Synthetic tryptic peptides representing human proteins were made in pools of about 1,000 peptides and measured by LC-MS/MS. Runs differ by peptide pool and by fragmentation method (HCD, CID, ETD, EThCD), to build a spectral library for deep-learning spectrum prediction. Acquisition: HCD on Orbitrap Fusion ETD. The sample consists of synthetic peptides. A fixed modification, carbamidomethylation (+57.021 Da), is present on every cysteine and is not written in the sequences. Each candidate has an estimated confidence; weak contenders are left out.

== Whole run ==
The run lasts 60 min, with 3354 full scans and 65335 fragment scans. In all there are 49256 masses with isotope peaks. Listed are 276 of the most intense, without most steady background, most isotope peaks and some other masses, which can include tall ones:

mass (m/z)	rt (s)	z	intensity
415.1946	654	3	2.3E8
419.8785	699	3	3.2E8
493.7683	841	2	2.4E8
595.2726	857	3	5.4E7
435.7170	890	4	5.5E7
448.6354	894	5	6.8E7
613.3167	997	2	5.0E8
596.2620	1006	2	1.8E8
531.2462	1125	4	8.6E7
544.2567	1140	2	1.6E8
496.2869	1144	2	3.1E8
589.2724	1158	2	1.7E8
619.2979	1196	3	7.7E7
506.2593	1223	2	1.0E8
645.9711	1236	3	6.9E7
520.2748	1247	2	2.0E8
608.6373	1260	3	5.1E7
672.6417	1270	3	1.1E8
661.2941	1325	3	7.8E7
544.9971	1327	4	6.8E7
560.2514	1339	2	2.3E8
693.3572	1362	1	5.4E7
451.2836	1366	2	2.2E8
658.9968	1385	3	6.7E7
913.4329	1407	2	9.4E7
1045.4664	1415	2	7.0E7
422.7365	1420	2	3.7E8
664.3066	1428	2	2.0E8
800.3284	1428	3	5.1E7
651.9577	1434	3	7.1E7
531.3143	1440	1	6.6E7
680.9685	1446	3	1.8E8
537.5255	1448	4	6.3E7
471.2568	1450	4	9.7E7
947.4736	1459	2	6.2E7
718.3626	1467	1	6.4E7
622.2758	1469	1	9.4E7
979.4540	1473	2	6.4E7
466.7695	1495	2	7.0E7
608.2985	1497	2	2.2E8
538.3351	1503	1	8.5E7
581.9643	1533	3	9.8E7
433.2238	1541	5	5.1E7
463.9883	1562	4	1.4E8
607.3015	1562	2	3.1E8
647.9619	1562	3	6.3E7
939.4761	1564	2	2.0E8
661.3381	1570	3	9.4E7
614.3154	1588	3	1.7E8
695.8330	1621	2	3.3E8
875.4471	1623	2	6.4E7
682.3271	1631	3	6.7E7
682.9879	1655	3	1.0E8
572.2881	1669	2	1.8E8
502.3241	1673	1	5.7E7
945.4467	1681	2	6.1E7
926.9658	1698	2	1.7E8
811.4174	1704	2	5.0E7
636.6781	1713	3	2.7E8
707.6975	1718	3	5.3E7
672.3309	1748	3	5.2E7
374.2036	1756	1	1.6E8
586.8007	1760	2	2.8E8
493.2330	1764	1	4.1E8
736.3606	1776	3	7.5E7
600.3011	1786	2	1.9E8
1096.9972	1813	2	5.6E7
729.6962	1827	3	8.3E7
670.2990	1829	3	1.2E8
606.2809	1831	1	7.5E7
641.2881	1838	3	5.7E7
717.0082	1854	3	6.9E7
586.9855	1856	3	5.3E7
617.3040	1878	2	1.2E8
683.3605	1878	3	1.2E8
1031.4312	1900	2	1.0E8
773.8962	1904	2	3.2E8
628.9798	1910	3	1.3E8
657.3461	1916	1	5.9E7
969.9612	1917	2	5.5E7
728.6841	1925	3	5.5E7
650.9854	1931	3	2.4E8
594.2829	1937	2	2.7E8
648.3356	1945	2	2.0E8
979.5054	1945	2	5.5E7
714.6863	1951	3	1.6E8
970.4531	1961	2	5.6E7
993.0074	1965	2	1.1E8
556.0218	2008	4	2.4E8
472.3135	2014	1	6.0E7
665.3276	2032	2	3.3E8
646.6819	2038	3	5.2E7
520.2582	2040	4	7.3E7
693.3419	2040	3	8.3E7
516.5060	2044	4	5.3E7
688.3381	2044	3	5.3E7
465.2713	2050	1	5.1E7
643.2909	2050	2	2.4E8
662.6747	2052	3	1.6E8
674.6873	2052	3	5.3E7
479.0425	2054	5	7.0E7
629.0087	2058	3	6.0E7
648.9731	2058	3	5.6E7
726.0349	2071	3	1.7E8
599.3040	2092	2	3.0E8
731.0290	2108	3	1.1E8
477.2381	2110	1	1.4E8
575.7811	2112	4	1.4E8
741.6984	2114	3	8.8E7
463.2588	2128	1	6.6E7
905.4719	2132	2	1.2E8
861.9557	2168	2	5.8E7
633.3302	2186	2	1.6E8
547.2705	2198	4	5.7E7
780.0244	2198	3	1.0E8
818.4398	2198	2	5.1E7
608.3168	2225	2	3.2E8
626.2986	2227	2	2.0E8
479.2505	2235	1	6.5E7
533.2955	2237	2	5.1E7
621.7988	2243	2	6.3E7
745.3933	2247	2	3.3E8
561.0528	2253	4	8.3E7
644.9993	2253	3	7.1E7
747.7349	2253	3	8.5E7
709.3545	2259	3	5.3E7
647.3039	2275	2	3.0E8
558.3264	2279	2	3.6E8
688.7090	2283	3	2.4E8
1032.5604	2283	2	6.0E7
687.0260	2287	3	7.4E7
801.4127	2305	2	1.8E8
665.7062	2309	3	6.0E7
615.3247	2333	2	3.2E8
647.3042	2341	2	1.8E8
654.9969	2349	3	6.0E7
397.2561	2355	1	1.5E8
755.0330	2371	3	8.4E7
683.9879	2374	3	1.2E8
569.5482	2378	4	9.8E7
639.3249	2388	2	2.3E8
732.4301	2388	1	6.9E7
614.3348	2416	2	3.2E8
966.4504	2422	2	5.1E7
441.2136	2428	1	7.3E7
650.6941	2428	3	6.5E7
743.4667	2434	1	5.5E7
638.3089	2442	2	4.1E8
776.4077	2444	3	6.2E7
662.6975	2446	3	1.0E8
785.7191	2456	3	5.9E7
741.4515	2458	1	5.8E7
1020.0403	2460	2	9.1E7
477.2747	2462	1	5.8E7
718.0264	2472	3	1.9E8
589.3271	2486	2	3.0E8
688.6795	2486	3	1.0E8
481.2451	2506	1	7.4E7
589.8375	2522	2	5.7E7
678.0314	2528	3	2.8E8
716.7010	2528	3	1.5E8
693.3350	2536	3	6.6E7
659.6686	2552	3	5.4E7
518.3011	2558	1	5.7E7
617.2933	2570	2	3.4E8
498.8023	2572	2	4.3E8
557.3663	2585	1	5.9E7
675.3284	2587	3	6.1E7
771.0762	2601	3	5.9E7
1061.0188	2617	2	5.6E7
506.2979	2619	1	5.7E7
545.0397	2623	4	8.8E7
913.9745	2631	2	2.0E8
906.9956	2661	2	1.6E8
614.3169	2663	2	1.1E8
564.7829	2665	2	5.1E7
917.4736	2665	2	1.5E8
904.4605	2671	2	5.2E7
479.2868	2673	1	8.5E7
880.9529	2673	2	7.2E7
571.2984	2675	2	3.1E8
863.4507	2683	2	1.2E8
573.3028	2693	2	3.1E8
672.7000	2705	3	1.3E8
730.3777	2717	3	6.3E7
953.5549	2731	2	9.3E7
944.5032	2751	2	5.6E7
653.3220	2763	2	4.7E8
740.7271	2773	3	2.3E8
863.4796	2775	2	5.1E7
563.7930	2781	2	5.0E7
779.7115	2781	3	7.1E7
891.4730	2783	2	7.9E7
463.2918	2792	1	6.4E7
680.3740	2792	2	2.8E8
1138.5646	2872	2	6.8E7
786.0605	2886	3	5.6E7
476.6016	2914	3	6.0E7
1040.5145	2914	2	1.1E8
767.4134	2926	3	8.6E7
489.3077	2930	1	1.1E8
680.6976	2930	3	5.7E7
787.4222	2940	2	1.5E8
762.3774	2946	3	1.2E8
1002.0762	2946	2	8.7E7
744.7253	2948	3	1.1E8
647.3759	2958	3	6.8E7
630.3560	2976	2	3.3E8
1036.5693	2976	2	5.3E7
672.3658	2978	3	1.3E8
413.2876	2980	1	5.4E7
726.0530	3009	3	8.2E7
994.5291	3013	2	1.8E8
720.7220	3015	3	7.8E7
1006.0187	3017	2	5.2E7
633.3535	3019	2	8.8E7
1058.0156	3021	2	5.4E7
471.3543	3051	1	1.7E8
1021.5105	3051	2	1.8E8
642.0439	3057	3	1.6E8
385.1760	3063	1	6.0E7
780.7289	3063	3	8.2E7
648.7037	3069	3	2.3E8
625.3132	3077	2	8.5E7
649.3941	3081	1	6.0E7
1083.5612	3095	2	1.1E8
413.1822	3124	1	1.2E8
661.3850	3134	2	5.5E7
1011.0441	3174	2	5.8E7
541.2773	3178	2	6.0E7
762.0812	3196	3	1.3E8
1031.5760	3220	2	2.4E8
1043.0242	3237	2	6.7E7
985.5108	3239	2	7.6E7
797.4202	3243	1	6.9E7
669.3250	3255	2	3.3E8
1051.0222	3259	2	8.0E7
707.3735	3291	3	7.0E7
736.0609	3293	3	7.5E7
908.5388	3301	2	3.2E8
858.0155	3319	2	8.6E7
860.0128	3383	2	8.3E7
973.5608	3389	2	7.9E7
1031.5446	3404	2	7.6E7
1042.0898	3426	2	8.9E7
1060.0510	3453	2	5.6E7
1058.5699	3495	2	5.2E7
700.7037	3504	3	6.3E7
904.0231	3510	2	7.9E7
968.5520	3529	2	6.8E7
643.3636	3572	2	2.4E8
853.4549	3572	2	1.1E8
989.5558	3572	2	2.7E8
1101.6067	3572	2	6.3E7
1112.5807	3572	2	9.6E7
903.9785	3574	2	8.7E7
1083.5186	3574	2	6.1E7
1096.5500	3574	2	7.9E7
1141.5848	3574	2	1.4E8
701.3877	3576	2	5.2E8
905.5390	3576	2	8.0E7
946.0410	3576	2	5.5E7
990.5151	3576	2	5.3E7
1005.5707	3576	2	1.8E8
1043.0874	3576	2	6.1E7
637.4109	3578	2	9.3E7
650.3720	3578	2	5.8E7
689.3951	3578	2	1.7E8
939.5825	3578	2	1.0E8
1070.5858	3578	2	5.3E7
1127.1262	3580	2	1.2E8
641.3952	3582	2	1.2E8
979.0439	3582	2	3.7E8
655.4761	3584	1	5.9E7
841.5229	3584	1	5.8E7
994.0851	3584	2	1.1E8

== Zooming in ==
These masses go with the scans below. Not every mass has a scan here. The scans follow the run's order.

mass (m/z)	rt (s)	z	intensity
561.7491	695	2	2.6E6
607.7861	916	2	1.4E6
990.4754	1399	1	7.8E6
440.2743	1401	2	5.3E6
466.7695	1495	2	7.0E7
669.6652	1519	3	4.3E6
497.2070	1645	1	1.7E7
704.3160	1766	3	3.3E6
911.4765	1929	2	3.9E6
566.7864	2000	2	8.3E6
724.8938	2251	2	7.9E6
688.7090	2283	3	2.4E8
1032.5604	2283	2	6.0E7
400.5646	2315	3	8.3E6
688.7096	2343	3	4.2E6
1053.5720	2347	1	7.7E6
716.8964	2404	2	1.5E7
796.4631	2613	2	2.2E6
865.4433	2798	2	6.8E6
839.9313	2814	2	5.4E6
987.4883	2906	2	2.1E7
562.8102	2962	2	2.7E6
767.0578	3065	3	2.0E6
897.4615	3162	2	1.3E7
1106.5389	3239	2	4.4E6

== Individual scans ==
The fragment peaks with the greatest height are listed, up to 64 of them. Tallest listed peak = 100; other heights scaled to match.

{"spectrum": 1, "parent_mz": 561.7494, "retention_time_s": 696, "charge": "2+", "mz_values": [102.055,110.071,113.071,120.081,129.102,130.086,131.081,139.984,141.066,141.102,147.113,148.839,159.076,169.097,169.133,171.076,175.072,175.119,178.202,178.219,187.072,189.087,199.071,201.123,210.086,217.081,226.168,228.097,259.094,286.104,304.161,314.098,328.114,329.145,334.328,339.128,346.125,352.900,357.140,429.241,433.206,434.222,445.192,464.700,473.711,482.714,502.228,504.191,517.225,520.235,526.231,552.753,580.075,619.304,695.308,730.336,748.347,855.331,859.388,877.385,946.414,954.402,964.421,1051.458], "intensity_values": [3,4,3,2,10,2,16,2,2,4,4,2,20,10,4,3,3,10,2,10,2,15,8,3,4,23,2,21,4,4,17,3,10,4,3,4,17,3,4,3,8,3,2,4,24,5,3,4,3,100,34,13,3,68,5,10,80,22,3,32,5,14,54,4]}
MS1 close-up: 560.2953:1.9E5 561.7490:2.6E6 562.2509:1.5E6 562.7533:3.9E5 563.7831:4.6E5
Ion assignments:
102.055 → E immonium
131.081 → a2
141.066 → b2-H2O
159.076 → b2
175.072 → int. SS
175.119 → y1
189.087 → int. SE-CO
199.071 → int. SE-H2O
217.081 → int. SE
228.097 → b3-H2O
259.094 → int. EE
304.161 → y2
328.114 → int. SEE-H2O
346.125 → int. SEE
357.140 → b4-H2O
433.206 → y3
445.192 → int. SEEV
473.711 → y8-H2O^2
482.714 → y8^2
502.228 → y4-H2O
504.191 → b5
517.225 → y9-H2O^2
520.235 → y4
526.231 → y9^2
619.304 → y5
730.336 → y6-H2O
748.347 → y6
877.385 → y7
946.414 → y8-H2O
964.421 → y8
1051.458 → y9
Peptide call: ASSEEVSEER - 0.99

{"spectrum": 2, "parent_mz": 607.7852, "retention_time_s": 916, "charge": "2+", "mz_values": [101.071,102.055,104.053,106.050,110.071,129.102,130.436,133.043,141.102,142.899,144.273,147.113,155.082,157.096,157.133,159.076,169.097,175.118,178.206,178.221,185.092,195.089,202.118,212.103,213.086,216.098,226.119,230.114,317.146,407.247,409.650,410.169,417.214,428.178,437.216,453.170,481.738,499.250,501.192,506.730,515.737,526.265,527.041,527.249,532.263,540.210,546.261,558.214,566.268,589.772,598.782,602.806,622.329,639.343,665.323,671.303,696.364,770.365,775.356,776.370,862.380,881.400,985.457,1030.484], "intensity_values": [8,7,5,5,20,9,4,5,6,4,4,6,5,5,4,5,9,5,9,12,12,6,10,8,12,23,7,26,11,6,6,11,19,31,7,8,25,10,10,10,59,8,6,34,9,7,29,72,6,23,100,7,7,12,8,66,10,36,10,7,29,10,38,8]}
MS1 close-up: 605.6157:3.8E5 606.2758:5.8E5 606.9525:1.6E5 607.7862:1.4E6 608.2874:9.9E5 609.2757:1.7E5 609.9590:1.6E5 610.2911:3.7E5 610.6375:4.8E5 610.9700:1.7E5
Ion assignments:
101.071 → a1
102.055 → E immonium
106.050 → y1
110.071 → H immonium
195.089 → int. GH
202.118 → a2
212.103 → b2-H2O
213.086 → b2-NH3
216.098 → int. SQ
230.114 → b2
317.146 → b3
417.214 → b8-H2O^2
428.178 → b4-NH3
437.216 → int. IGHE
453.170 → int. GHEE
481.738 → b9-H2O^2
501.192 → y4
526.265 → b5-H2O
527.249 → b5-NH3
540.210 → y5-H2O
546.261 → b10-H2O^2
558.214 → y5
598.782 → prec-H2O^2
639.343 → b6-H2O
671.303 → y6
696.364 → b7-H2O
770.365 → y7
881.400 → y8-NH3
985.457 → y9
Peptide call: QTSQVIGHEES - 0.99

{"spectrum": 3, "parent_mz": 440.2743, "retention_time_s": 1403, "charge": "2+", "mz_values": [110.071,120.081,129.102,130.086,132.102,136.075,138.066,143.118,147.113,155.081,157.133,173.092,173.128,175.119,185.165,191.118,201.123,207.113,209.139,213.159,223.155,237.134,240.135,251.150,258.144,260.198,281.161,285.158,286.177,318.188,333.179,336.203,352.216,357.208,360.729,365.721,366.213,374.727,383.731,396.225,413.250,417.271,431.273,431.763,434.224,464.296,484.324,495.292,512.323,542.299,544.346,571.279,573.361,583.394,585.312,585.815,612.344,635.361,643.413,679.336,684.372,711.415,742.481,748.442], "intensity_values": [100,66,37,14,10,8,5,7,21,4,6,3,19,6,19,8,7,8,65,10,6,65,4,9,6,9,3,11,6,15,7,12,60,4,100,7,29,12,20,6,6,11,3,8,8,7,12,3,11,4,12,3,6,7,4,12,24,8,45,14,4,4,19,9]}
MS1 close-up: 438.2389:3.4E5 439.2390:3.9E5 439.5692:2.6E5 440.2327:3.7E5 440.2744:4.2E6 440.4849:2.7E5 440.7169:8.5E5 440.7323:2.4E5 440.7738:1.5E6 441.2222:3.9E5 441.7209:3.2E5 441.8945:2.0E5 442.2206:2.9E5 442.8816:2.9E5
Ion assignments:
110.071 → H immonium
132.102 → y1
209.139 → a2
237.134 → b2
281.161 → b5-NH3^2
285.158 → int. NGL
318.188 → b6^2
336.203 → b3
365.721 → b7-H2O^2
366.213 → b7-NH3^2
374.727 → b7^2
413.250 → int. KNGL
431.273 → prec-H2O^2
431.763 → prec-NH3^2
464.296 → b4
544.346 → y5
635.361 → b6
643.413 → y6
742.481 → y7
748.442 → b7
Peptide call: HVVKNGLL - 0.99

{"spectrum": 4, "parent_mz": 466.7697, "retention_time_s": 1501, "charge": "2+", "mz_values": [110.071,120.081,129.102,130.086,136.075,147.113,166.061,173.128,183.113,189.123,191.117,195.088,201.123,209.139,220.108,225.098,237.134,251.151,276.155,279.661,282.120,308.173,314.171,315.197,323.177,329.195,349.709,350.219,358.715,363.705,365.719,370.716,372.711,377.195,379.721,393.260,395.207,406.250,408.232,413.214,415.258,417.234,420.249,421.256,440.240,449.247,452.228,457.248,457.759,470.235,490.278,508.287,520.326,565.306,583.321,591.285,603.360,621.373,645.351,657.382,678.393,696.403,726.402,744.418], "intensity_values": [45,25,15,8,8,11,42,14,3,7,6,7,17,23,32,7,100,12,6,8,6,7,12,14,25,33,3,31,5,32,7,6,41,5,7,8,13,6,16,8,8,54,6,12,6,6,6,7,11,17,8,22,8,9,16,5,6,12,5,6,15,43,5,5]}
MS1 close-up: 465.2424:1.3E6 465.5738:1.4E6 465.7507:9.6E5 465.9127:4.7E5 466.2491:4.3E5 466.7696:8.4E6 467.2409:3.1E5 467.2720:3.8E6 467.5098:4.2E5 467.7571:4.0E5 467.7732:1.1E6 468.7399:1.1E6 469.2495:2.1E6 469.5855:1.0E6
Ion assignments:
110.071 → H immonium
173.128 → int. SL-CO
183.113 → int. SL-H2O
189.123 → y2
195.088 → int. GH
201.123 → int. SL
209.139 → a2
225.098 → int. HS
237.134 → b2
251.151 → int. HL
276.155 → y3
282.120 → int. GHS
308.173 → int. IGH
329.195 → b6^2
350.219 → b3
363.705 → b7-H2O^2
372.711 → b7^2
395.207 → y4-H2O
408.232 → y8-H2O^2
413.214 → y4
417.234 → y8^2
420.249 → b8-H2O^2
421.256 → int. HLIG
452.228 → y5-H2O
457.759 → prec-H2O^2
470.235 → y5
520.326 → b5
565.306 → y6-H2O
583.321 → y6
657.382 → b6
678.393 → y7-H2O
696.403 → y7
726.402 → b7-H2O
744.418 → b7
Peptide call: VHLIGHSLG - 0.99

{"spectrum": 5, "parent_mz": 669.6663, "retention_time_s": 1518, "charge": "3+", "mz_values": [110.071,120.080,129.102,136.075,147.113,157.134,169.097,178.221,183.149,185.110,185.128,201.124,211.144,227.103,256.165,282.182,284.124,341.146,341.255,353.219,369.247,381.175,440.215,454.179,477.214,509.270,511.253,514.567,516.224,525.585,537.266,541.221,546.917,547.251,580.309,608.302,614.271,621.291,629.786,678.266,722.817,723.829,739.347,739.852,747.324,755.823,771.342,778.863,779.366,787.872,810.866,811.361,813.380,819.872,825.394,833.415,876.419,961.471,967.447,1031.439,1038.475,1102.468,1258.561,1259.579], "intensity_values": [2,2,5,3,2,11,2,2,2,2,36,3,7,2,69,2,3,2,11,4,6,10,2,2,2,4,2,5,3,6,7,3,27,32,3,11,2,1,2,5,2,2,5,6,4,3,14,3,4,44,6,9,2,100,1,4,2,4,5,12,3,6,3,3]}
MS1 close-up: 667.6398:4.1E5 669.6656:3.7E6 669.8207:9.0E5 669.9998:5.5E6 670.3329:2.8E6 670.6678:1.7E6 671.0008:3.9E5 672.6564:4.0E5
Ion assignments:
110.071 → H immonium
129.102 → y1-H2O
147.113 → y1
157.134 → a2
169.097 → int. PA
183.149 → int. LP-CO
185.128 → b2
211.144 → int. LP
256.165 → b3
282.182 → int. ALP
284.124 → int. PAD
341.146 → int. PADG
341.255 → a4
353.219 → int. AALP
369.247 → b4
381.175 → int. PPAD
440.215 → int. PADGV
454.179 → y3
477.214 → y4-CH4SO
511.253 → int. PADGVA
516.224 → y8^2
537.266 → int. PPADGV
614.271 → y5-CH4SO
629.786 → y11^2
678.266 → y5
722.817 → y13^2
739.347 → y14-CH4SO^2
739.852 → y14-CH4SO^2+i
771.342 → y14^2
787.872 → y15-CH4SO^2
810.866 → y15-H2O^2
811.361 → y15-NH3^2
819.872 → y15^2
876.419 → y16^2
967.447 → y8-CH4SO
1031.439 → y8
1038.475 → y9-CH4SO
1102.468 → y9
1258.561 → y11
1259.579 → y11+i
Peptide call: IAALPPADGVAPQQHSCM(+15.99)K - 0.99

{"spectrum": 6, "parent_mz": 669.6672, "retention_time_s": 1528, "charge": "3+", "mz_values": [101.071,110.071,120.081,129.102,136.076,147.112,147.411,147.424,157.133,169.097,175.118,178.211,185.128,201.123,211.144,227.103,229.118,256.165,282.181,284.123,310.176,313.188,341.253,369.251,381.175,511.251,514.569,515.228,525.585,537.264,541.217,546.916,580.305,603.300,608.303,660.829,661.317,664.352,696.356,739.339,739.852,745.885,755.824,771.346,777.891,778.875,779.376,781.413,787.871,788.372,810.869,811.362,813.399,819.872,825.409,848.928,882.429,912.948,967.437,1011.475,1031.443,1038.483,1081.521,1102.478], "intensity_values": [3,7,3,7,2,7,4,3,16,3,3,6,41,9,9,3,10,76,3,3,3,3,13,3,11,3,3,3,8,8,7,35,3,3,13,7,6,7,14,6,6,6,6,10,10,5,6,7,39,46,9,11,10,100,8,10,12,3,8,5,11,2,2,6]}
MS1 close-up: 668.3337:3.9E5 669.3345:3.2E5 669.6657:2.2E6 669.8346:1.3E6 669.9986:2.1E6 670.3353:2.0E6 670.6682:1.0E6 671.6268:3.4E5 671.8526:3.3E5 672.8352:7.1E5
Same precursor as scan 5 and at about the same time. Recurring here: scan 5's b2, b3, b4, y1, y8, y9, y14^2 and y15^2.
Ion assignments:
101.071 → Q immonium
110.071 → H immonium
129.102 → y1-H2O
147.112 → y1
157.133 → a2
169.097 → int. PA
185.128 → b2
211.144 → int. LP
256.165 → b3
282.181 → int. ALP
284.123 → int. PAD
341.253 → a4
369.251 → b4
381.175 → int. PPAD
511.251 → int. PADGVA
537.264 → int. PPADGV
541.217 → y4
739.339 → y14-CH4SO^2
739.852 → y14-CH4SO^2+i
771.346 → y14^2
787.871 → y15-CH4SO^2
788.372 → y15-CH4SO^2+i
810.869 → y15-H2O^2
811.362 → y15-NH3^2
819.872 → y15^2
967.437 → y8-CH4SO
1031.443 → y8
1038.483 → y9-CH4SO
1102.478 → y9
Peptide call: IAALPPADGVAPQQHSCM(+15.99)K - 0.90

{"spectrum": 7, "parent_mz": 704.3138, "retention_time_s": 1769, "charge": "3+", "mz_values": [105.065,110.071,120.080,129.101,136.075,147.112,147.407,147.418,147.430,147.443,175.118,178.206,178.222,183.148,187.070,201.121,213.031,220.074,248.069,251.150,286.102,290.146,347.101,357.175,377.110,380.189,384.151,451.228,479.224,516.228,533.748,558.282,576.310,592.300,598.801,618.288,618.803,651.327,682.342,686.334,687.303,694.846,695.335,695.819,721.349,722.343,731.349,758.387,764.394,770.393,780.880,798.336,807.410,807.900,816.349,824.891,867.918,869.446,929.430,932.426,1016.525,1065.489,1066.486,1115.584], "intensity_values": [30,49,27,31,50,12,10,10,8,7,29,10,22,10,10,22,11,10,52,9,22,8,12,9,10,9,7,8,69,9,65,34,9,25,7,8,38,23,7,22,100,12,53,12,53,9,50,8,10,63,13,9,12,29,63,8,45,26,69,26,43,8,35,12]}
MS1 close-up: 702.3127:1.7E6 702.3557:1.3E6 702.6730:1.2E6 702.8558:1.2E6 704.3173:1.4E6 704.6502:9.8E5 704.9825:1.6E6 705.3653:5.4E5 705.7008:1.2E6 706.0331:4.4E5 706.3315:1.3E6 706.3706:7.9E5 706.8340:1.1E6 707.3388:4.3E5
Ion assignments:
110.071 → H immonium
120.080 → F immonium
175.118 → y1
220.074 → a2
248.069 → b2
347.101 → int. CGE
357.175 → y6^2
377.110 → b3
576.310 → y5
651.327 → y12^2
695.335 → y6-H2O
722.343 → y13-H2O^2
731.349 → y13^2
770.393 → y7
780.880 → y14^2
867.918 → y16^2
869.446 → y8
932.426 → y17^2
1016.525 → y9
1115.584 → y10
Peptide call: SCESSVCGEVFVGHSSLNR - 0.99

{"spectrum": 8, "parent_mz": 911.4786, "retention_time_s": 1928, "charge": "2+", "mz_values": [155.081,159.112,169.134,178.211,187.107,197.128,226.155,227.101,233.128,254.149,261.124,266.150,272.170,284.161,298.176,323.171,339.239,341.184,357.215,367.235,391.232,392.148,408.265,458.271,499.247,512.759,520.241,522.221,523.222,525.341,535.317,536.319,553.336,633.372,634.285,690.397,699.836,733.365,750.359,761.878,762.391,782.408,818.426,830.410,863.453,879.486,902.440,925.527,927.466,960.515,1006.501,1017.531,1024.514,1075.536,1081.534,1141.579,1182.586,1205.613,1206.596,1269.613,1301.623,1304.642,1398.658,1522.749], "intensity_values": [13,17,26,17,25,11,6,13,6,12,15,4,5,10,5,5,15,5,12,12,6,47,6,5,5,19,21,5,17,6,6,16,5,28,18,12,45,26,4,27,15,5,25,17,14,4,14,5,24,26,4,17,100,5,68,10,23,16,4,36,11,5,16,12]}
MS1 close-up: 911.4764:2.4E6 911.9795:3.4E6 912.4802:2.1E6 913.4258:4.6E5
Ion assignments:
155.081 → int. GP
159.112 → a2
169.134 → int. PV-CO
187.107 → b2
197.128 → int. PV
226.155 → int. KP
227.101 → int. PE
254.149 → int. GPV
266.150 → int. PVS-H2O
284.161 → int. PVS
341.184 → int. GPVS
357.215 → b4
367.235 → int. VLGP
391.232 → int. PPPV
392.148 → y3
512.759 → y9^2
520.241 → y4
525.341 → a6
535.317 → b6-H2O
536.319 → int. PPVNK
553.336 → b6
633.372 → int. PPPVNK
634.285 → y5
733.365 → y6
761.878 → y15^2
762.391 → y15^2+i
818.426 → y16^2
830.410 → y7
863.453 → y8-CH4SO
879.486 → prec-CH4SO^2
927.466 → y8
960.515 → y9-CH4SO
1006.501 → y9-H2O
1017.531 → y10-CH4SO
1024.514 → y9
1081.534 → y10
1182.586 → y11
1205.613 → y12-CH4SO
1269.613 → y12
1522.749 → y15
Peptide call: SVLGPVSTGPPPVNKPEM(+15.99) - 0.99

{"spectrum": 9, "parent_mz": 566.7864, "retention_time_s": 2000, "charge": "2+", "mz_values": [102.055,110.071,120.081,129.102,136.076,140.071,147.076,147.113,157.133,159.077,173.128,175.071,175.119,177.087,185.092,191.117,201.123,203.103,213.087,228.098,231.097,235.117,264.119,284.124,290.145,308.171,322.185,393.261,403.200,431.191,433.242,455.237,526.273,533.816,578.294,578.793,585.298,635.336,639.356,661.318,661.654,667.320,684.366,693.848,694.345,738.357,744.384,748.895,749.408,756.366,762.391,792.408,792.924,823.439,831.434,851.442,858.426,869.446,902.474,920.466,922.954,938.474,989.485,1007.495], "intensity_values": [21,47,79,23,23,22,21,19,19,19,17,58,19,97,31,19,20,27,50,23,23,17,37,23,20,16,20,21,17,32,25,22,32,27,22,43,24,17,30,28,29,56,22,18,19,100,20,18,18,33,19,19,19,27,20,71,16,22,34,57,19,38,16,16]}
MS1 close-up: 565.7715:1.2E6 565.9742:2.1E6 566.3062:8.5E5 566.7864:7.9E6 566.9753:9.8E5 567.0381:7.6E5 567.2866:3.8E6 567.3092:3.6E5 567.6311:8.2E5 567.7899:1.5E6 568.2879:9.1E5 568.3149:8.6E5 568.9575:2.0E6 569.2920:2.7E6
Ion assignments:
102.055 → a1
110.071 → H immonium
120.081 → F immonium
147.076 → int. SS-CO
159.077 → y2-H2O
173.128 → int. IS-CO
175.071 → int. SS
177.087 → y2
201.123 → int. IS
203.103 → a2
213.087 → b2-H2O
231.097 → b2
264.119 → y3
284.124 → b3-H2O
308.171 → int. VHA
322.185 → int. HAI
431.191 → b4-H2O
455.237 → int. AFVH
585.298 → y6
667.320 → b6-H2O
684.366 → y7
738.357 → b7-H2O
756.366 → b7
831.434 → y8
851.442 → b8-H2O
869.446 → b8
902.474 → y9
938.474 → b9-H2O
Peptide call: ETAFVHAISSA - 0.99

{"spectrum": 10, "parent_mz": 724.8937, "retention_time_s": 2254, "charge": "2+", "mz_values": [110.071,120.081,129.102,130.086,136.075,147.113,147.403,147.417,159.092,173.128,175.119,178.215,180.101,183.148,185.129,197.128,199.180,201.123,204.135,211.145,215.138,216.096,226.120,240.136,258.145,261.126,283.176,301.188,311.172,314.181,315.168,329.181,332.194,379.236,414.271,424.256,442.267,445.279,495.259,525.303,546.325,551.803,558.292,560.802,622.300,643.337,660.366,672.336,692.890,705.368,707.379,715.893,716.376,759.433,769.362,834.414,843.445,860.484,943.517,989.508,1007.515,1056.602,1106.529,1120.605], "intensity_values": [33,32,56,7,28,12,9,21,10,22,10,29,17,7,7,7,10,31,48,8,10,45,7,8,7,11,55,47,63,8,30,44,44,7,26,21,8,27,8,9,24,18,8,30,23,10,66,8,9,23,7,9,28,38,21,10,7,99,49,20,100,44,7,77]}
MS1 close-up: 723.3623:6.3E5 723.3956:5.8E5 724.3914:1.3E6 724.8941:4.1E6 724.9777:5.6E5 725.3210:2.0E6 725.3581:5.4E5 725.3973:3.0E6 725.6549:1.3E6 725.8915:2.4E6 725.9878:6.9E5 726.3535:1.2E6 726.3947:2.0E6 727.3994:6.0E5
Ion assignments:
129.102 → y1-H2O
130.086 → y1-NH3
147.113 → y1
173.128 → int. SI-CO
197.128 → int. TL-H2O
201.123 → int. SI
204.135 → y2
215.138 → int. TL
216.096 → b3
240.136 → int. GSI-H2O
258.145 → int. GSI
261.126 → int. LM(+15.99)
301.188 → a4
311.172 → b4-H2O
314.181 → y3-H2O
315.168 → y3-NH3
329.181 → b4
332.194 → y3
414.271 → a5
424.256 → b5-H2O
442.267 → b5
445.279 → y4
495.259 → y9-H2O^2
525.303 → b6-CH4SO
546.325 → y5
551.803 → y10-H2O^2
560.802 → y10^2
643.337 → y6-NH3
660.366 → y6
672.336 → b7-H2O
692.890 → prec-CH4SO^2
715.893 → prec-H2O^2
716.376 → prec-NH3^2
759.433 → y7
843.445 → y8-NH3
860.484 → y8
943.517 → y9-CH4SO
989.508 → y9-H2O
1007.515 → y9
1056.602 → y10-CH4SO
1120.605 → y10
Peptide call: AGSILM(+15.99)TVNTLQGK - 0.99

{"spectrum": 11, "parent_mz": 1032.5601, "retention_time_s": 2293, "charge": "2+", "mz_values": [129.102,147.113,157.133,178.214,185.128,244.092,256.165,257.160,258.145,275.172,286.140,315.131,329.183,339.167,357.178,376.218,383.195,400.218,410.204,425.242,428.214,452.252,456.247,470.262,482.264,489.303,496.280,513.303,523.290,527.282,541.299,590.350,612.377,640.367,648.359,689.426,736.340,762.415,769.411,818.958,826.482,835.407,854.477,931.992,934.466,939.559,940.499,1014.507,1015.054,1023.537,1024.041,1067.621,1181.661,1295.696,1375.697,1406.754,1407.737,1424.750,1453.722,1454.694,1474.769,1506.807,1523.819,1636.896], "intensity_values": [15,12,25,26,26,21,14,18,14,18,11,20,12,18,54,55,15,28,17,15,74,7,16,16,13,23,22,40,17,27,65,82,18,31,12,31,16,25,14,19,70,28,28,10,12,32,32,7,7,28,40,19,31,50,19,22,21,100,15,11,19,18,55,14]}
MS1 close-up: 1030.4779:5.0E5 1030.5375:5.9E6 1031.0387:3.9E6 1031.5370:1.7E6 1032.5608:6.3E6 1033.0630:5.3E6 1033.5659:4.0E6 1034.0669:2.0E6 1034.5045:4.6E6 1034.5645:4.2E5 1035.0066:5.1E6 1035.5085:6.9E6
Ion assignments:
129.102 → y1-H2O
147.113 → y1
157.133 → a2
185.128 → b2
244.092 → int. EN
257.160 → y2-H2O
258.145 → y2-NH3
275.172 → y2
286.140 → int. LGD
329.183 → a4
339.167 → b4-H2O
357.178 → b4
376.218 → y3
400.218 → a5
410.204 → b5-H2O
428.214 → b5
456.247 → int. LVEN
489.303 → y4
513.303 → a6
523.290 → b6-H2O
541.299 → b6
590.350 → y5
612.377 → a7
640.367 → b7
648.359 → y11^2
689.426 → y6
762.415 → y13^2
769.411 → b8
818.958 → y14^2
826.482 → y7
854.477 → y15^2
931.992 → y17-NH3^2
939.559 → y8
940.499 → y17^2
1024.041 → prec-NH3^2
1067.621 → y9
1181.661 → y10
1295.696 → y11
1375.697 → b13
1406.754 → y12-H2O
1407.737 → y12-NH3
1424.750 → y12
1474.769 → b14
1506.807 → y13-NH3
1523.819 → y13
1636.896 → y14
Peptide call: ALGDALVENNQLHVTLTQK - 0.99

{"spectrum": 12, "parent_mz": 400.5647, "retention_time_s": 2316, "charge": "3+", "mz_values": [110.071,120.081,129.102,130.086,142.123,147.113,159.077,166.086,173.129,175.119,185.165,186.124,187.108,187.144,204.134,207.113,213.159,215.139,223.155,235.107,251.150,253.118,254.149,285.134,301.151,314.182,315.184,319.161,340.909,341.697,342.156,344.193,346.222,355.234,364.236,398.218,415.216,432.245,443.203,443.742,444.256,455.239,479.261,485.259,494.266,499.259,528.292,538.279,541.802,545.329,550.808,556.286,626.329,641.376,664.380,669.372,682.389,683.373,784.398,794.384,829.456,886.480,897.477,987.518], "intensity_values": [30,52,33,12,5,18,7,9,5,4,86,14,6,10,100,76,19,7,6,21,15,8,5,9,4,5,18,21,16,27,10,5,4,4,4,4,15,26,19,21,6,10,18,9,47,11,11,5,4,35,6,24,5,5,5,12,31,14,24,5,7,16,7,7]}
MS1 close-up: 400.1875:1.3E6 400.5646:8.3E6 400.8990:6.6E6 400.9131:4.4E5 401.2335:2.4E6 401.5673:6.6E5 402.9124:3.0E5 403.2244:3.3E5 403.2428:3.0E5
Ion assignments:
110.071 → H immonium
120.081 → F immonium
129.102 → y1-H2O
130.086 → y1-NH3
147.113 → y1
159.077 → int. TG
185.165 → a2
186.124 → y2-H2O
187.108 → y2-NH3
187.144 → int. LT-CO
204.134 → y2
213.159 → b2
215.139 → int. LT
223.155 → int. HL-CO
251.150 → int. HL
285.134 → int. FH
301.151 → y3-H2O
319.161 → y3
341.697 → y6^2
342.156 → int. GFH
364.236 → int. HLL
398.218 → int. FHL
432.245 → y4
443.203 → int. TGFH
443.742 → y8^2
455.239 → int. GFHL
479.261 → int. HLLD
485.259 → y9-H2O^2
494.266 → y9^2
541.802 → y10-H2O^2
545.329 → y5
550.808 → y10^2
664.380 → y6-H2O
682.389 → y6
829.456 → y7
886.480 → y8
987.518 → y9
Peptide call: VLTGFHLLDGK - 0.99

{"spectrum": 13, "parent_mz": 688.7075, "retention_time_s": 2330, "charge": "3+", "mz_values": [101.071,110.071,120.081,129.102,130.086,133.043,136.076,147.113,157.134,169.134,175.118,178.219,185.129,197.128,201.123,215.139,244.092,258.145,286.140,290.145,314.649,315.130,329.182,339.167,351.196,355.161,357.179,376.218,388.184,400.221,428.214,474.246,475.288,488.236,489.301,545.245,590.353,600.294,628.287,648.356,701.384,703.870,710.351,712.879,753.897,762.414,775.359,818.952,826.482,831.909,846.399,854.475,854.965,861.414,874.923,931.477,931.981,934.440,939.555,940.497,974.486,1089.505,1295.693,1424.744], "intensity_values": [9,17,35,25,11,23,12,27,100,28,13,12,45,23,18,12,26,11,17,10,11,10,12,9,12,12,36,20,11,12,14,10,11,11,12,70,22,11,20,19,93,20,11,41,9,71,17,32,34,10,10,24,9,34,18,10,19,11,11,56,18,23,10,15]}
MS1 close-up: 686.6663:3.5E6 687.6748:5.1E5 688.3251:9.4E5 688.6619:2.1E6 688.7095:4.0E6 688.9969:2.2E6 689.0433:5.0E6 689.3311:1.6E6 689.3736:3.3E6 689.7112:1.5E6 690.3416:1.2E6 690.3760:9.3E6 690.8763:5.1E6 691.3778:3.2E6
Same neutral mass as scan 11, at another charge. The peaks in common include that scan's y8, y11, y11^2, y12, y13^2, y14^2, y15^2 and y17^2.
Ion assignments:
101.071 → Q immonium
110.071 → H immonium
129.102 → y1-H2O
130.086 → y1-NH3
147.113 → y1
157.134 → a2
185.129 → b2
197.128 → int. TL-H2O
201.123 → int. VT
215.139 → int. TL
244.092 → int. EN
258.145 → y2-NH3
286.140 → int. LGD
329.182 → a4
339.167 → b4-H2O
357.179 → b4
376.218 → y3
400.221 → a5
428.214 → b5
489.301 → y4
590.353 → y5
648.356 → y11^2
703.870 → y12-H2O^2
712.879 → y12^2
753.897 → y13-NH3^2
762.414 → y13^2
818.952 → y14^2
826.482 → y7
854.475 → y15^2
854.965 → y15^2+i
931.981 → y17-NH3^2
939.555 → y8
940.497 → y17^2
1295.693 → y11
1424.744 → y12
Peptide call: ALGDALVENNQLHVTLTQK - 0.99

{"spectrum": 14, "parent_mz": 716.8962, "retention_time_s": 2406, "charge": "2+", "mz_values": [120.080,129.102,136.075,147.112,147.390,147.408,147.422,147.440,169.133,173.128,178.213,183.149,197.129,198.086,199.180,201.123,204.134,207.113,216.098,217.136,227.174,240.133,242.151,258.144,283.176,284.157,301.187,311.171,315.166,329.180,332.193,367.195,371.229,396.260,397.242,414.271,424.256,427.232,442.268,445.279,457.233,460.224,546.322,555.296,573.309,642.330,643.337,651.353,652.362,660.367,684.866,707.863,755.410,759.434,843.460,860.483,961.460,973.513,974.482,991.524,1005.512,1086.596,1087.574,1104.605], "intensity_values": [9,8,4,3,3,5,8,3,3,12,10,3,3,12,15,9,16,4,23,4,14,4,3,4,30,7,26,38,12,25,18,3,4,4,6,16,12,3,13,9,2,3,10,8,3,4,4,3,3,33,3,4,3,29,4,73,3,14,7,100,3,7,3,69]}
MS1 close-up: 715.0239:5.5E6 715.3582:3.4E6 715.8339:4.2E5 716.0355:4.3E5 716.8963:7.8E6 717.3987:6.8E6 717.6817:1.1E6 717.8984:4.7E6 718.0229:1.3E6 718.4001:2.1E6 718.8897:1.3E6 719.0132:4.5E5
Compared with scan 10, this peptide measures about 15.99 Da lighter. Shared peaks include scan 10's y1, y2, y3, y4, y5, y6, y7 and y8. Shifted by that mass: that scan's y9 to 991.524, y10 to 1104.605.
Ion assignments:
129.102 → y1-H2O
147.112 → y1
173.128 → int. SI-CO
198.086 → b3-H2O
199.180 → int. IL-CO
201.123 → int. SI
204.134 → y2
216.098 → b3
227.174 → int. IL
240.133 → int. GSI-H2O
242.151 → int. LQ
258.144 → int. GSI
301.187 → a4
311.171 → b4-H2O
315.166 → y3-NH3
329.180 → b4
332.193 → y3
371.229 → int. GSIL
414.271 → a5
424.256 → b5-H2O
442.268 → b5
445.279 → y4
457.233 → int. NTLQ
546.322 → y5
555.296 → b6-H2O
573.309 → b6
643.337 → y6-NH3
660.367 → y6
755.410 → b8-H2O
759.434 → y7
843.460 → y8-NH3
860.483 → y8
973.513 → y9-H2O
991.524 → y9
1086.596 → y10-H2O
1087.574 → y10-NH3
1104.605 → y10
Peptide call: AGSILMTVNTLQGK - 0.99

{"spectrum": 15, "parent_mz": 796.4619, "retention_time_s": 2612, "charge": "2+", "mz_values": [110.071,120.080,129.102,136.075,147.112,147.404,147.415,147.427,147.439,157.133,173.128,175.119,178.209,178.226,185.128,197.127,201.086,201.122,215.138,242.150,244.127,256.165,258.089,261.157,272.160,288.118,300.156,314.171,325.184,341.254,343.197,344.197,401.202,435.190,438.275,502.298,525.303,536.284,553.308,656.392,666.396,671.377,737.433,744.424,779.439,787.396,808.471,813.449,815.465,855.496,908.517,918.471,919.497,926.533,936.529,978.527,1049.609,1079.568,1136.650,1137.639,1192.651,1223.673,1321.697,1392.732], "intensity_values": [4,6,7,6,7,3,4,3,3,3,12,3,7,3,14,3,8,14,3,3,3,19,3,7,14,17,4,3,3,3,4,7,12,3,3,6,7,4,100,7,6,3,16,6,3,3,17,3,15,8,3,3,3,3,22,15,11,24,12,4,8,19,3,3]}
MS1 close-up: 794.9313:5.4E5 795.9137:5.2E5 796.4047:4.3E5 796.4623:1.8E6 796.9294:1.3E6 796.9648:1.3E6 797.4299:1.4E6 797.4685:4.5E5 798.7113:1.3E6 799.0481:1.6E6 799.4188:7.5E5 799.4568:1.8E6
Ion assignments:
157.133 → a2
173.128 → int. LS-CO
175.119 → y1
185.128 → b2
201.122 → int. LS
242.150 → int. LQ
256.165 → b3
272.160 → int. ALS
343.197 → int. AALS
438.275 → b5-H2O
525.303 → y10^2
536.284 → y5-NH3
553.308 → y5
656.392 → b7
666.396 → y6
737.433 → y7
808.471 → y8
855.496 → b9
908.517 → b10-H2O
919.497 → y9-NH3
926.533 → b10
936.529 → y9
1049.609 → y10
1136.650 → b12
1137.639 → b12+i
1223.673 → y12
Peptide call: LAALSSLQAALPPSPR - 0.99

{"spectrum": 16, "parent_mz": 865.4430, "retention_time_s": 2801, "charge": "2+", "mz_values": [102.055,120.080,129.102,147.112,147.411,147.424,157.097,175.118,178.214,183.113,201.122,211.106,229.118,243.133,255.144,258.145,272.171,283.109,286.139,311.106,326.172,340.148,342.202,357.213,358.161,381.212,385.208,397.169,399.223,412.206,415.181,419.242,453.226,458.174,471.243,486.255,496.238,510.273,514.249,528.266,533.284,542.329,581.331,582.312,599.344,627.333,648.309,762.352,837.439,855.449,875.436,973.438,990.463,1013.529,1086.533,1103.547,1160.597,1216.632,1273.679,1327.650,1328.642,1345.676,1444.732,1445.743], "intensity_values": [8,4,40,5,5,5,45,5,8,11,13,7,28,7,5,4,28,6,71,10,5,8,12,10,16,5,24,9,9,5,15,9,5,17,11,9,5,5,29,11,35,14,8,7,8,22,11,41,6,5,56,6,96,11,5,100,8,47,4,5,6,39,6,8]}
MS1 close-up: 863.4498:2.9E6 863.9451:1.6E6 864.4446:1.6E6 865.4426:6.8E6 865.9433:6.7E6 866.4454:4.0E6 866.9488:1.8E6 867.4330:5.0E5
Ion assignments:
102.055 → E immonium
120.080 → F immonium
129.102 → a2
157.097 → b2
175.118 → y1
201.122 → int. VE-CO
211.106 → int. VE-H2O
229.118 → int. VE
243.133 → int. EI
255.144 → y2-NH3
258.145 → a3
272.171 → y2
286.139 → b3
340.148 → int. EVE-H2O
342.202 → int. VEI
357.213 → a4
358.161 → int. EVE
385.208 → b4
419.242 → y3
471.243 → int. EVEI
486.255 → a5
496.238 → b5-H2O
514.249 → b5
533.284 → y4
599.344 → a6
627.333 → b6
648.309 → y5
762.352 → y6
837.439 → b8-H2O
855.449 → b8
875.436 → y7
973.438 → y8-NH3
990.463 → y8
1103.547 → y9
1216.632 → y10
1328.642 → y11-NH3
1345.676 → y11
1444.732 → y12
1445.743 → y12+i
Peptide call: GVEVEIIDINDNFPR - 0.99

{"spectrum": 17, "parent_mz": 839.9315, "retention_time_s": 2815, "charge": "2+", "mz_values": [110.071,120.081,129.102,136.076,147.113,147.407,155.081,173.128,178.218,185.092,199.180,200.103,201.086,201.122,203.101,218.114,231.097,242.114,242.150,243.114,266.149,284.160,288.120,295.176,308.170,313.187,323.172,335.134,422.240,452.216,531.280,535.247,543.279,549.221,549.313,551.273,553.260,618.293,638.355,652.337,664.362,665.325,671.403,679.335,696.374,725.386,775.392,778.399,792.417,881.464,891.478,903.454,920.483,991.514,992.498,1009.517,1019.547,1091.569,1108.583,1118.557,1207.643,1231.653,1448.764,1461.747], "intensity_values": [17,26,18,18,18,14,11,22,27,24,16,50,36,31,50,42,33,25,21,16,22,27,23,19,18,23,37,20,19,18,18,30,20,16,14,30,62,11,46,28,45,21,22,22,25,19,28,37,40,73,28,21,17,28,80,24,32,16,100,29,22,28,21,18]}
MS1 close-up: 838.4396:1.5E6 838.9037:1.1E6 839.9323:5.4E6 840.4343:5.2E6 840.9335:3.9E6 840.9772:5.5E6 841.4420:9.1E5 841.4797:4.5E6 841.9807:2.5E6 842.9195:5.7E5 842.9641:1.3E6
Ion assignments:
110.071 → H immonium
155.081 → int. GP
185.092 → int. PS
200.103 → y2-H2O
201.086 → y2-NH3
203.101 → a2
218.114 → y2
231.097 → b2
242.114 → int. GPS
242.150 → int. LQ
266.149 → int. PSV-H2O
284.160 → int. PSV
288.120 → b3
308.170 → int. GHL
313.187 → y3-H2O
553.260 → b6-H2O
618.293 → b12^2
638.355 → y6
652.337 → b7-H2O
696.374 → y13^2
881.464 → y8
992.498 → y9-NH3
1009.517 → y9
1091.569 → y10-NH3
1108.583 → y10
1207.643 → y11
1448.764 → y14
1461.747 → b14
Peptide call: TEGPSVVQGWGHLLQA - 0.99

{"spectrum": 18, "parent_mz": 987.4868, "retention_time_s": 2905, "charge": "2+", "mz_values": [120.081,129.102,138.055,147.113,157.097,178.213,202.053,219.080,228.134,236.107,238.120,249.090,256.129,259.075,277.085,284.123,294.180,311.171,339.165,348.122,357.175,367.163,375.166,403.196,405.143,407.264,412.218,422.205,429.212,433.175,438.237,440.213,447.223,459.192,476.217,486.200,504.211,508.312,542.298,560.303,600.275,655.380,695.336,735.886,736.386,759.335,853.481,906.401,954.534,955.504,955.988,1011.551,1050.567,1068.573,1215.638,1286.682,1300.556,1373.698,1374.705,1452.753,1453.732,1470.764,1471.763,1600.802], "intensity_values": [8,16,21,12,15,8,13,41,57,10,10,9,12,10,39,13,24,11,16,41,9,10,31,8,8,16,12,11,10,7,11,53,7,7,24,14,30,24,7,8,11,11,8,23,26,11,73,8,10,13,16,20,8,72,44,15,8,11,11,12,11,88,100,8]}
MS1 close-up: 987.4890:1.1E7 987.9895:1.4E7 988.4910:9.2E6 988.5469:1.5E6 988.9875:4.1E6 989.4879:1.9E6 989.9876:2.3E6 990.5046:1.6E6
Ion assignments:
120.081 → F immonium
129.102 → a2
147.113 → y1
157.097 → b2
219.080 → int. AM(+15.99)
228.134 → b3
238.120 → int. PSA-H2O
249.090 → int. M(+15.99)E-CO
256.129 → int. PSA
259.075 → int. M(+15.99)E-H2O
277.085 → int. M(+15.99)E
294.180 → y2
311.171 → b4-CH4SO
348.122 → int. AM(+15.99)E
357.175 → int. GTPT
375.166 → b4
403.196 → int. PSAF
407.264 → y3
440.213 → b5-CH4SO
447.223 → int. TPTF
476.217 → a5
486.200 → b5-H2O
504.211 → b5
508.312 → y4
560.303 → int. PTFTL
655.380 → y5
695.336 → b8-CH4SO
735.886 → y14^2
736.386 → y14^2+i
759.335 → b8
853.481 → y7
906.401 → b9
954.534 → y8
1011.551 → y9
1050.567 → y10-H2O
1068.573 → y10
1215.638 → y11
1286.682 → y12
1373.698 → y13
1374.705 → y13+i
1452.753 → y14-H2O
1453.732 → y14-NH3
1470.764 → y14
1471.763 → y14+i
Peptide call: GVAM(+15.99)EPSAFGGTPTFTLFK - 0.99

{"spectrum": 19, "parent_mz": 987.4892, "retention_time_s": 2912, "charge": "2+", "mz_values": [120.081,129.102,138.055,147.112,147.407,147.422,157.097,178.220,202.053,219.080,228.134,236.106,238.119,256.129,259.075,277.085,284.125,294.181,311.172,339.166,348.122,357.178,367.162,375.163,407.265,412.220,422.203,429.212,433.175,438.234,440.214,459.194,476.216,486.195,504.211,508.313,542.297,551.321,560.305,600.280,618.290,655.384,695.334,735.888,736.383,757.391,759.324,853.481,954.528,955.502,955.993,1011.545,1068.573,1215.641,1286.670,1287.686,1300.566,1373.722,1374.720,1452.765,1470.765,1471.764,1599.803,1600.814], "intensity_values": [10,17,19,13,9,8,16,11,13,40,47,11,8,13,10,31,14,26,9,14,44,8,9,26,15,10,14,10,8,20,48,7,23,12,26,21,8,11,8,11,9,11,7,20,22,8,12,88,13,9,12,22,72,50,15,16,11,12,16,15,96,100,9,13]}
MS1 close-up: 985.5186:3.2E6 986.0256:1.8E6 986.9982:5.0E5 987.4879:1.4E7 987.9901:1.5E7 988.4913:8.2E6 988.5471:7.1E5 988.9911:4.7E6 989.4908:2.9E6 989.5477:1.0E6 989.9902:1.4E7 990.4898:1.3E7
The same precursor as scan 18 and at about the same time. The peaks in common include scan 18's y8, y9, y10, y11, y12, y13, y14 and y14^2.
Ion assignments:
120.081 → F immonium
129.102 → a2
147.112 → y1
157.097 → b2
219.080 → int. AM(+15.99)
228.134 → b3
238.119 → int. PSA-H2O
256.129 → int. PSA
259.075 → int. M(+15.99)E-H2O
277.085 → int. M(+15.99)E
294.181 → y2
311.172 → b4-CH4SO
348.122 → int. AM(+15.99)E
357.178 → int. GTPT
375.163 → b4
407.265 → y3
440.214 → b5-CH4SO
476.216 → a5
486.195 → b5-H2O
504.211 → b5
508.313 → y4
560.305 → int. PTFTL
655.384 → y5
695.334 → b8-CH4SO
735.888 → y14^2
736.383 → y14^2+i
759.324 → b8
853.481 → y7
954.528 → y8
1011.545 → y9
1068.573 → y10
1215.641 → y11
1286.670 → y12
1287.686 → y12+i
1373.722 → y13
1374.720 → y13+i
1452.765 → y14-H2O
1470.765 → y14
1471.764 → y14+i
1599.803 → y15
1600.814 → y15+i
Peptide call: GVAM(+15.99)EPSAFGGTPTFTLFK - 0.99

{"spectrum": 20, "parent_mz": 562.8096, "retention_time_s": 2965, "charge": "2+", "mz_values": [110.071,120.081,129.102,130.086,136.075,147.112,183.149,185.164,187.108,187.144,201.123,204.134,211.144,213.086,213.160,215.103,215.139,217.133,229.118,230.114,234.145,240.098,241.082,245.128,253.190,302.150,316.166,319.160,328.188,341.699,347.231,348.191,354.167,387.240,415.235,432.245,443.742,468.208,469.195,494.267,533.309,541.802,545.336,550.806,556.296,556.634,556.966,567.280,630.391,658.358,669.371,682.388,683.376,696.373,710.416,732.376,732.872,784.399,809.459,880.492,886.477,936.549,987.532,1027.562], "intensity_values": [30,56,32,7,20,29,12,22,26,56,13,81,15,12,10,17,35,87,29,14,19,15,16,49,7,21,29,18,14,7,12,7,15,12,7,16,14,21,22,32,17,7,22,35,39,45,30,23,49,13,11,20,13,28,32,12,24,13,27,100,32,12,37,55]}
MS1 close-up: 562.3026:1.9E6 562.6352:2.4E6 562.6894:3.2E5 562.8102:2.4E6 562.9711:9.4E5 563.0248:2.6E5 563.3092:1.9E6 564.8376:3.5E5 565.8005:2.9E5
Ion assignments:
120.081 → F immonium
129.102 → y1-H2O
130.086 → y1-NH3
136.075 → Y immonium
147.112 → y1
217.133 → a2
234.145 → y2
245.128 → b2
316.166 → b3
347.231 → y3
348.191 → int. ALY
533.309 → y4
696.373 → y5
809.459 → y6
880.492 → y7
1027.562 → y8
Peptide call: PFALYWLSK - 0.99

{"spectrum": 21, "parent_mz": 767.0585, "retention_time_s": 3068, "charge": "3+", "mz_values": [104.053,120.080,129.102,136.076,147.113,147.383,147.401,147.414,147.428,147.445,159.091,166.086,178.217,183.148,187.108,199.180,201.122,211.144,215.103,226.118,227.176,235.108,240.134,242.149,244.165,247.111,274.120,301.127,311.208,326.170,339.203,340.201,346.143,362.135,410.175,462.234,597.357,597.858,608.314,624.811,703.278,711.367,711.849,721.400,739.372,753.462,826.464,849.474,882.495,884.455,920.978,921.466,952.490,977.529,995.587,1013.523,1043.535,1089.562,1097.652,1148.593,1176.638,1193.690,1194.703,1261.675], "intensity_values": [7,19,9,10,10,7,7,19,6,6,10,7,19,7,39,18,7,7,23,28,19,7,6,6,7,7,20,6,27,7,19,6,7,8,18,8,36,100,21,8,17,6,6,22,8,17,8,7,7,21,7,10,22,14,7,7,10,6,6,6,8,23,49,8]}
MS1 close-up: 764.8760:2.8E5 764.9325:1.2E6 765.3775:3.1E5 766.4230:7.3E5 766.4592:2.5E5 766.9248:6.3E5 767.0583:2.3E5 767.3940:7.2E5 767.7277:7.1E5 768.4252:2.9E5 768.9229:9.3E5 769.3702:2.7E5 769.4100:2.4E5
Ion assignments: none made
Peptide call: unassigned

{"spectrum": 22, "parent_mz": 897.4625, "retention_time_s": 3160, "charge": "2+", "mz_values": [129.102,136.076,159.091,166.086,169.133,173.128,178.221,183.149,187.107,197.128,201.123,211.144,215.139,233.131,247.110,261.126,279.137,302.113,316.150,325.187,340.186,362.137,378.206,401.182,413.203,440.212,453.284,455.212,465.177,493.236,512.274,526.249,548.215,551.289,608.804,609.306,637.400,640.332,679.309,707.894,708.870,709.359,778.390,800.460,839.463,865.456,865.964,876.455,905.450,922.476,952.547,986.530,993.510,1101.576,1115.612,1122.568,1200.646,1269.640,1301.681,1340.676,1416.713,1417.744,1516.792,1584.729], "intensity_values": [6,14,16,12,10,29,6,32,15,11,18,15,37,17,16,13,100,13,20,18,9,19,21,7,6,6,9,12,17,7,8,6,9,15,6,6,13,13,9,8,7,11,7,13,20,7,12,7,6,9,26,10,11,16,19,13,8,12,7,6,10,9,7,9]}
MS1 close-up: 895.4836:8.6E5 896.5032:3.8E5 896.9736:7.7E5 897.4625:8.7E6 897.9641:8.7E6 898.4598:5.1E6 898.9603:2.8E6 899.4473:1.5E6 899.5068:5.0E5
Ion assignments:
136.076 → Y immonium
159.091 → W immonium
173.128 → a2
201.123 → b2
215.139 → y2-CH4SO
261.126 → y2-H2O
279.137 → y2
316.150 → b3
325.187 → int. PVQ
362.137 → int. DVM(+15.99)
378.206 → y3
401.182 → int. WDV
413.203 → b4
440.212 → int. DPVQ
453.284 → int. PVQK
465.177 → int. YWD
493.236 → y4
512.274 → b5
548.215 → int. WDVM(+15.99)
637.400 → int. PVQKAL
640.332 → b6
679.309 → y5
708.870 → b12^2
839.463 → b8
865.456 → prec-CH4SO^2
865.964 → prec-CH4SO^2+i
952.547 → b9
1115.612 → b10
1301.681 → b11
1416.713 → b12
Peptide call: SLDPVQKALYWDVM(+15.99)L - 0.99

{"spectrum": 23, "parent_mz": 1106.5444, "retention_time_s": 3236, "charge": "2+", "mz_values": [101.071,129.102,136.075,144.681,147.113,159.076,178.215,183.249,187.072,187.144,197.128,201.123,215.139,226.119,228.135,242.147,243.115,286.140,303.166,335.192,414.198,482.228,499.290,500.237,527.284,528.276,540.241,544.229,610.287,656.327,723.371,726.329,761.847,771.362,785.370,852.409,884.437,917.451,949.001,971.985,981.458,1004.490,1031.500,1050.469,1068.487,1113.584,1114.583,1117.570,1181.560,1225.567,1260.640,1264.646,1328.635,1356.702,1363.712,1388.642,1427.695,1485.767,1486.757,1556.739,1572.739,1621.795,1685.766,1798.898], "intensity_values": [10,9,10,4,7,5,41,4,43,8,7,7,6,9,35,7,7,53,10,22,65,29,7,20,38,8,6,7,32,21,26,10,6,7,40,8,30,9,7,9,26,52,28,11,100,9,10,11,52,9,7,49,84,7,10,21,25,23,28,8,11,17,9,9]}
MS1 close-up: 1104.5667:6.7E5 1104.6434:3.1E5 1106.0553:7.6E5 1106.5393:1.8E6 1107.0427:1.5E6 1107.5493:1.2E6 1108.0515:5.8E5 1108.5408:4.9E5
Ion assignments:
101.071 → Q immonium
129.102 → y1-H2O
147.113 → y1
159.076 → a2
187.072 → b2
201.123 → int. IS
228.135 → int. VQ
242.147 → int. QI
286.140 → b3
335.192 → y3
414.198 → b4
482.228 → y4
499.290 → a5
500.237 → int. QIEE
527.284 → b5
610.287 → y5
656.327 → b6
723.371 → y6
785.370 → b7
852.409 → y7
884.437 → b8
917.451 → y8-CH4SO
981.458 → y8
1004.490 → y17-H2O^2
1031.500 → b9
1050.469 → y9-H2O
1068.487 → y9
1117.570 → y10-CH4SO
1181.560 → y10
1264.646 → y11-CH4SO
1328.635 → y11
1363.712 → y12-CH4SO
1427.695 → y12
1556.739 → y13
1621.795 → y14-CH4SO
1798.898 → y15
Peptide call: DAVQIEEVFISEEIQM(+15.99)STK - 0.99

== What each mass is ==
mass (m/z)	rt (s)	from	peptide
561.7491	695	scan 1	ASSEEVSEER
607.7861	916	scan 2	QTSQVIGHEES
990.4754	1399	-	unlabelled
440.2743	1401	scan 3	HVVKNGLL
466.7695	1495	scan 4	VHLIGHSLG
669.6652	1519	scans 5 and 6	IAALPPADGVAPQQHSCM(+15.99)K
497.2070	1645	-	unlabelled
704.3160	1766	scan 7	SCESSVCGEVFVGHSSLNR
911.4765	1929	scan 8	SVLGPVSTGPPPVNKPEM(+15.99)
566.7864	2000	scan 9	ETAFVHAISSA
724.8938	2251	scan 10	AGSILM(+15.99)TVNTLQGK
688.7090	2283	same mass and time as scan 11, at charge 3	ALGDALVENNQLHVTLTQK
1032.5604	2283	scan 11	ALGDALVENNQLHVTLTQK
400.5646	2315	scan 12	VLTGFHLLDGK
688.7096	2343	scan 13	ALGDALVENNQLHVTLTQK
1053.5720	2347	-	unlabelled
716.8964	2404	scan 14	AGSILMTVNTLQGK
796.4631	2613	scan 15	LAALSSLQAALPPSPR
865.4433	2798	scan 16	GVEVEIIDINDNFPR
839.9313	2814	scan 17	TEGPSVVQGWGHLLQA
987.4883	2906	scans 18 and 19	GVAM(+15.99)EPSAFGGTPTFTLFK
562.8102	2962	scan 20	PFALYWLSK
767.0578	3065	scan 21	unlabelled
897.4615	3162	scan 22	SLDPVQKALYWDVM(+15.99)L
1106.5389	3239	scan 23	DAVQIEEVFISEEIQM(+15.99)STK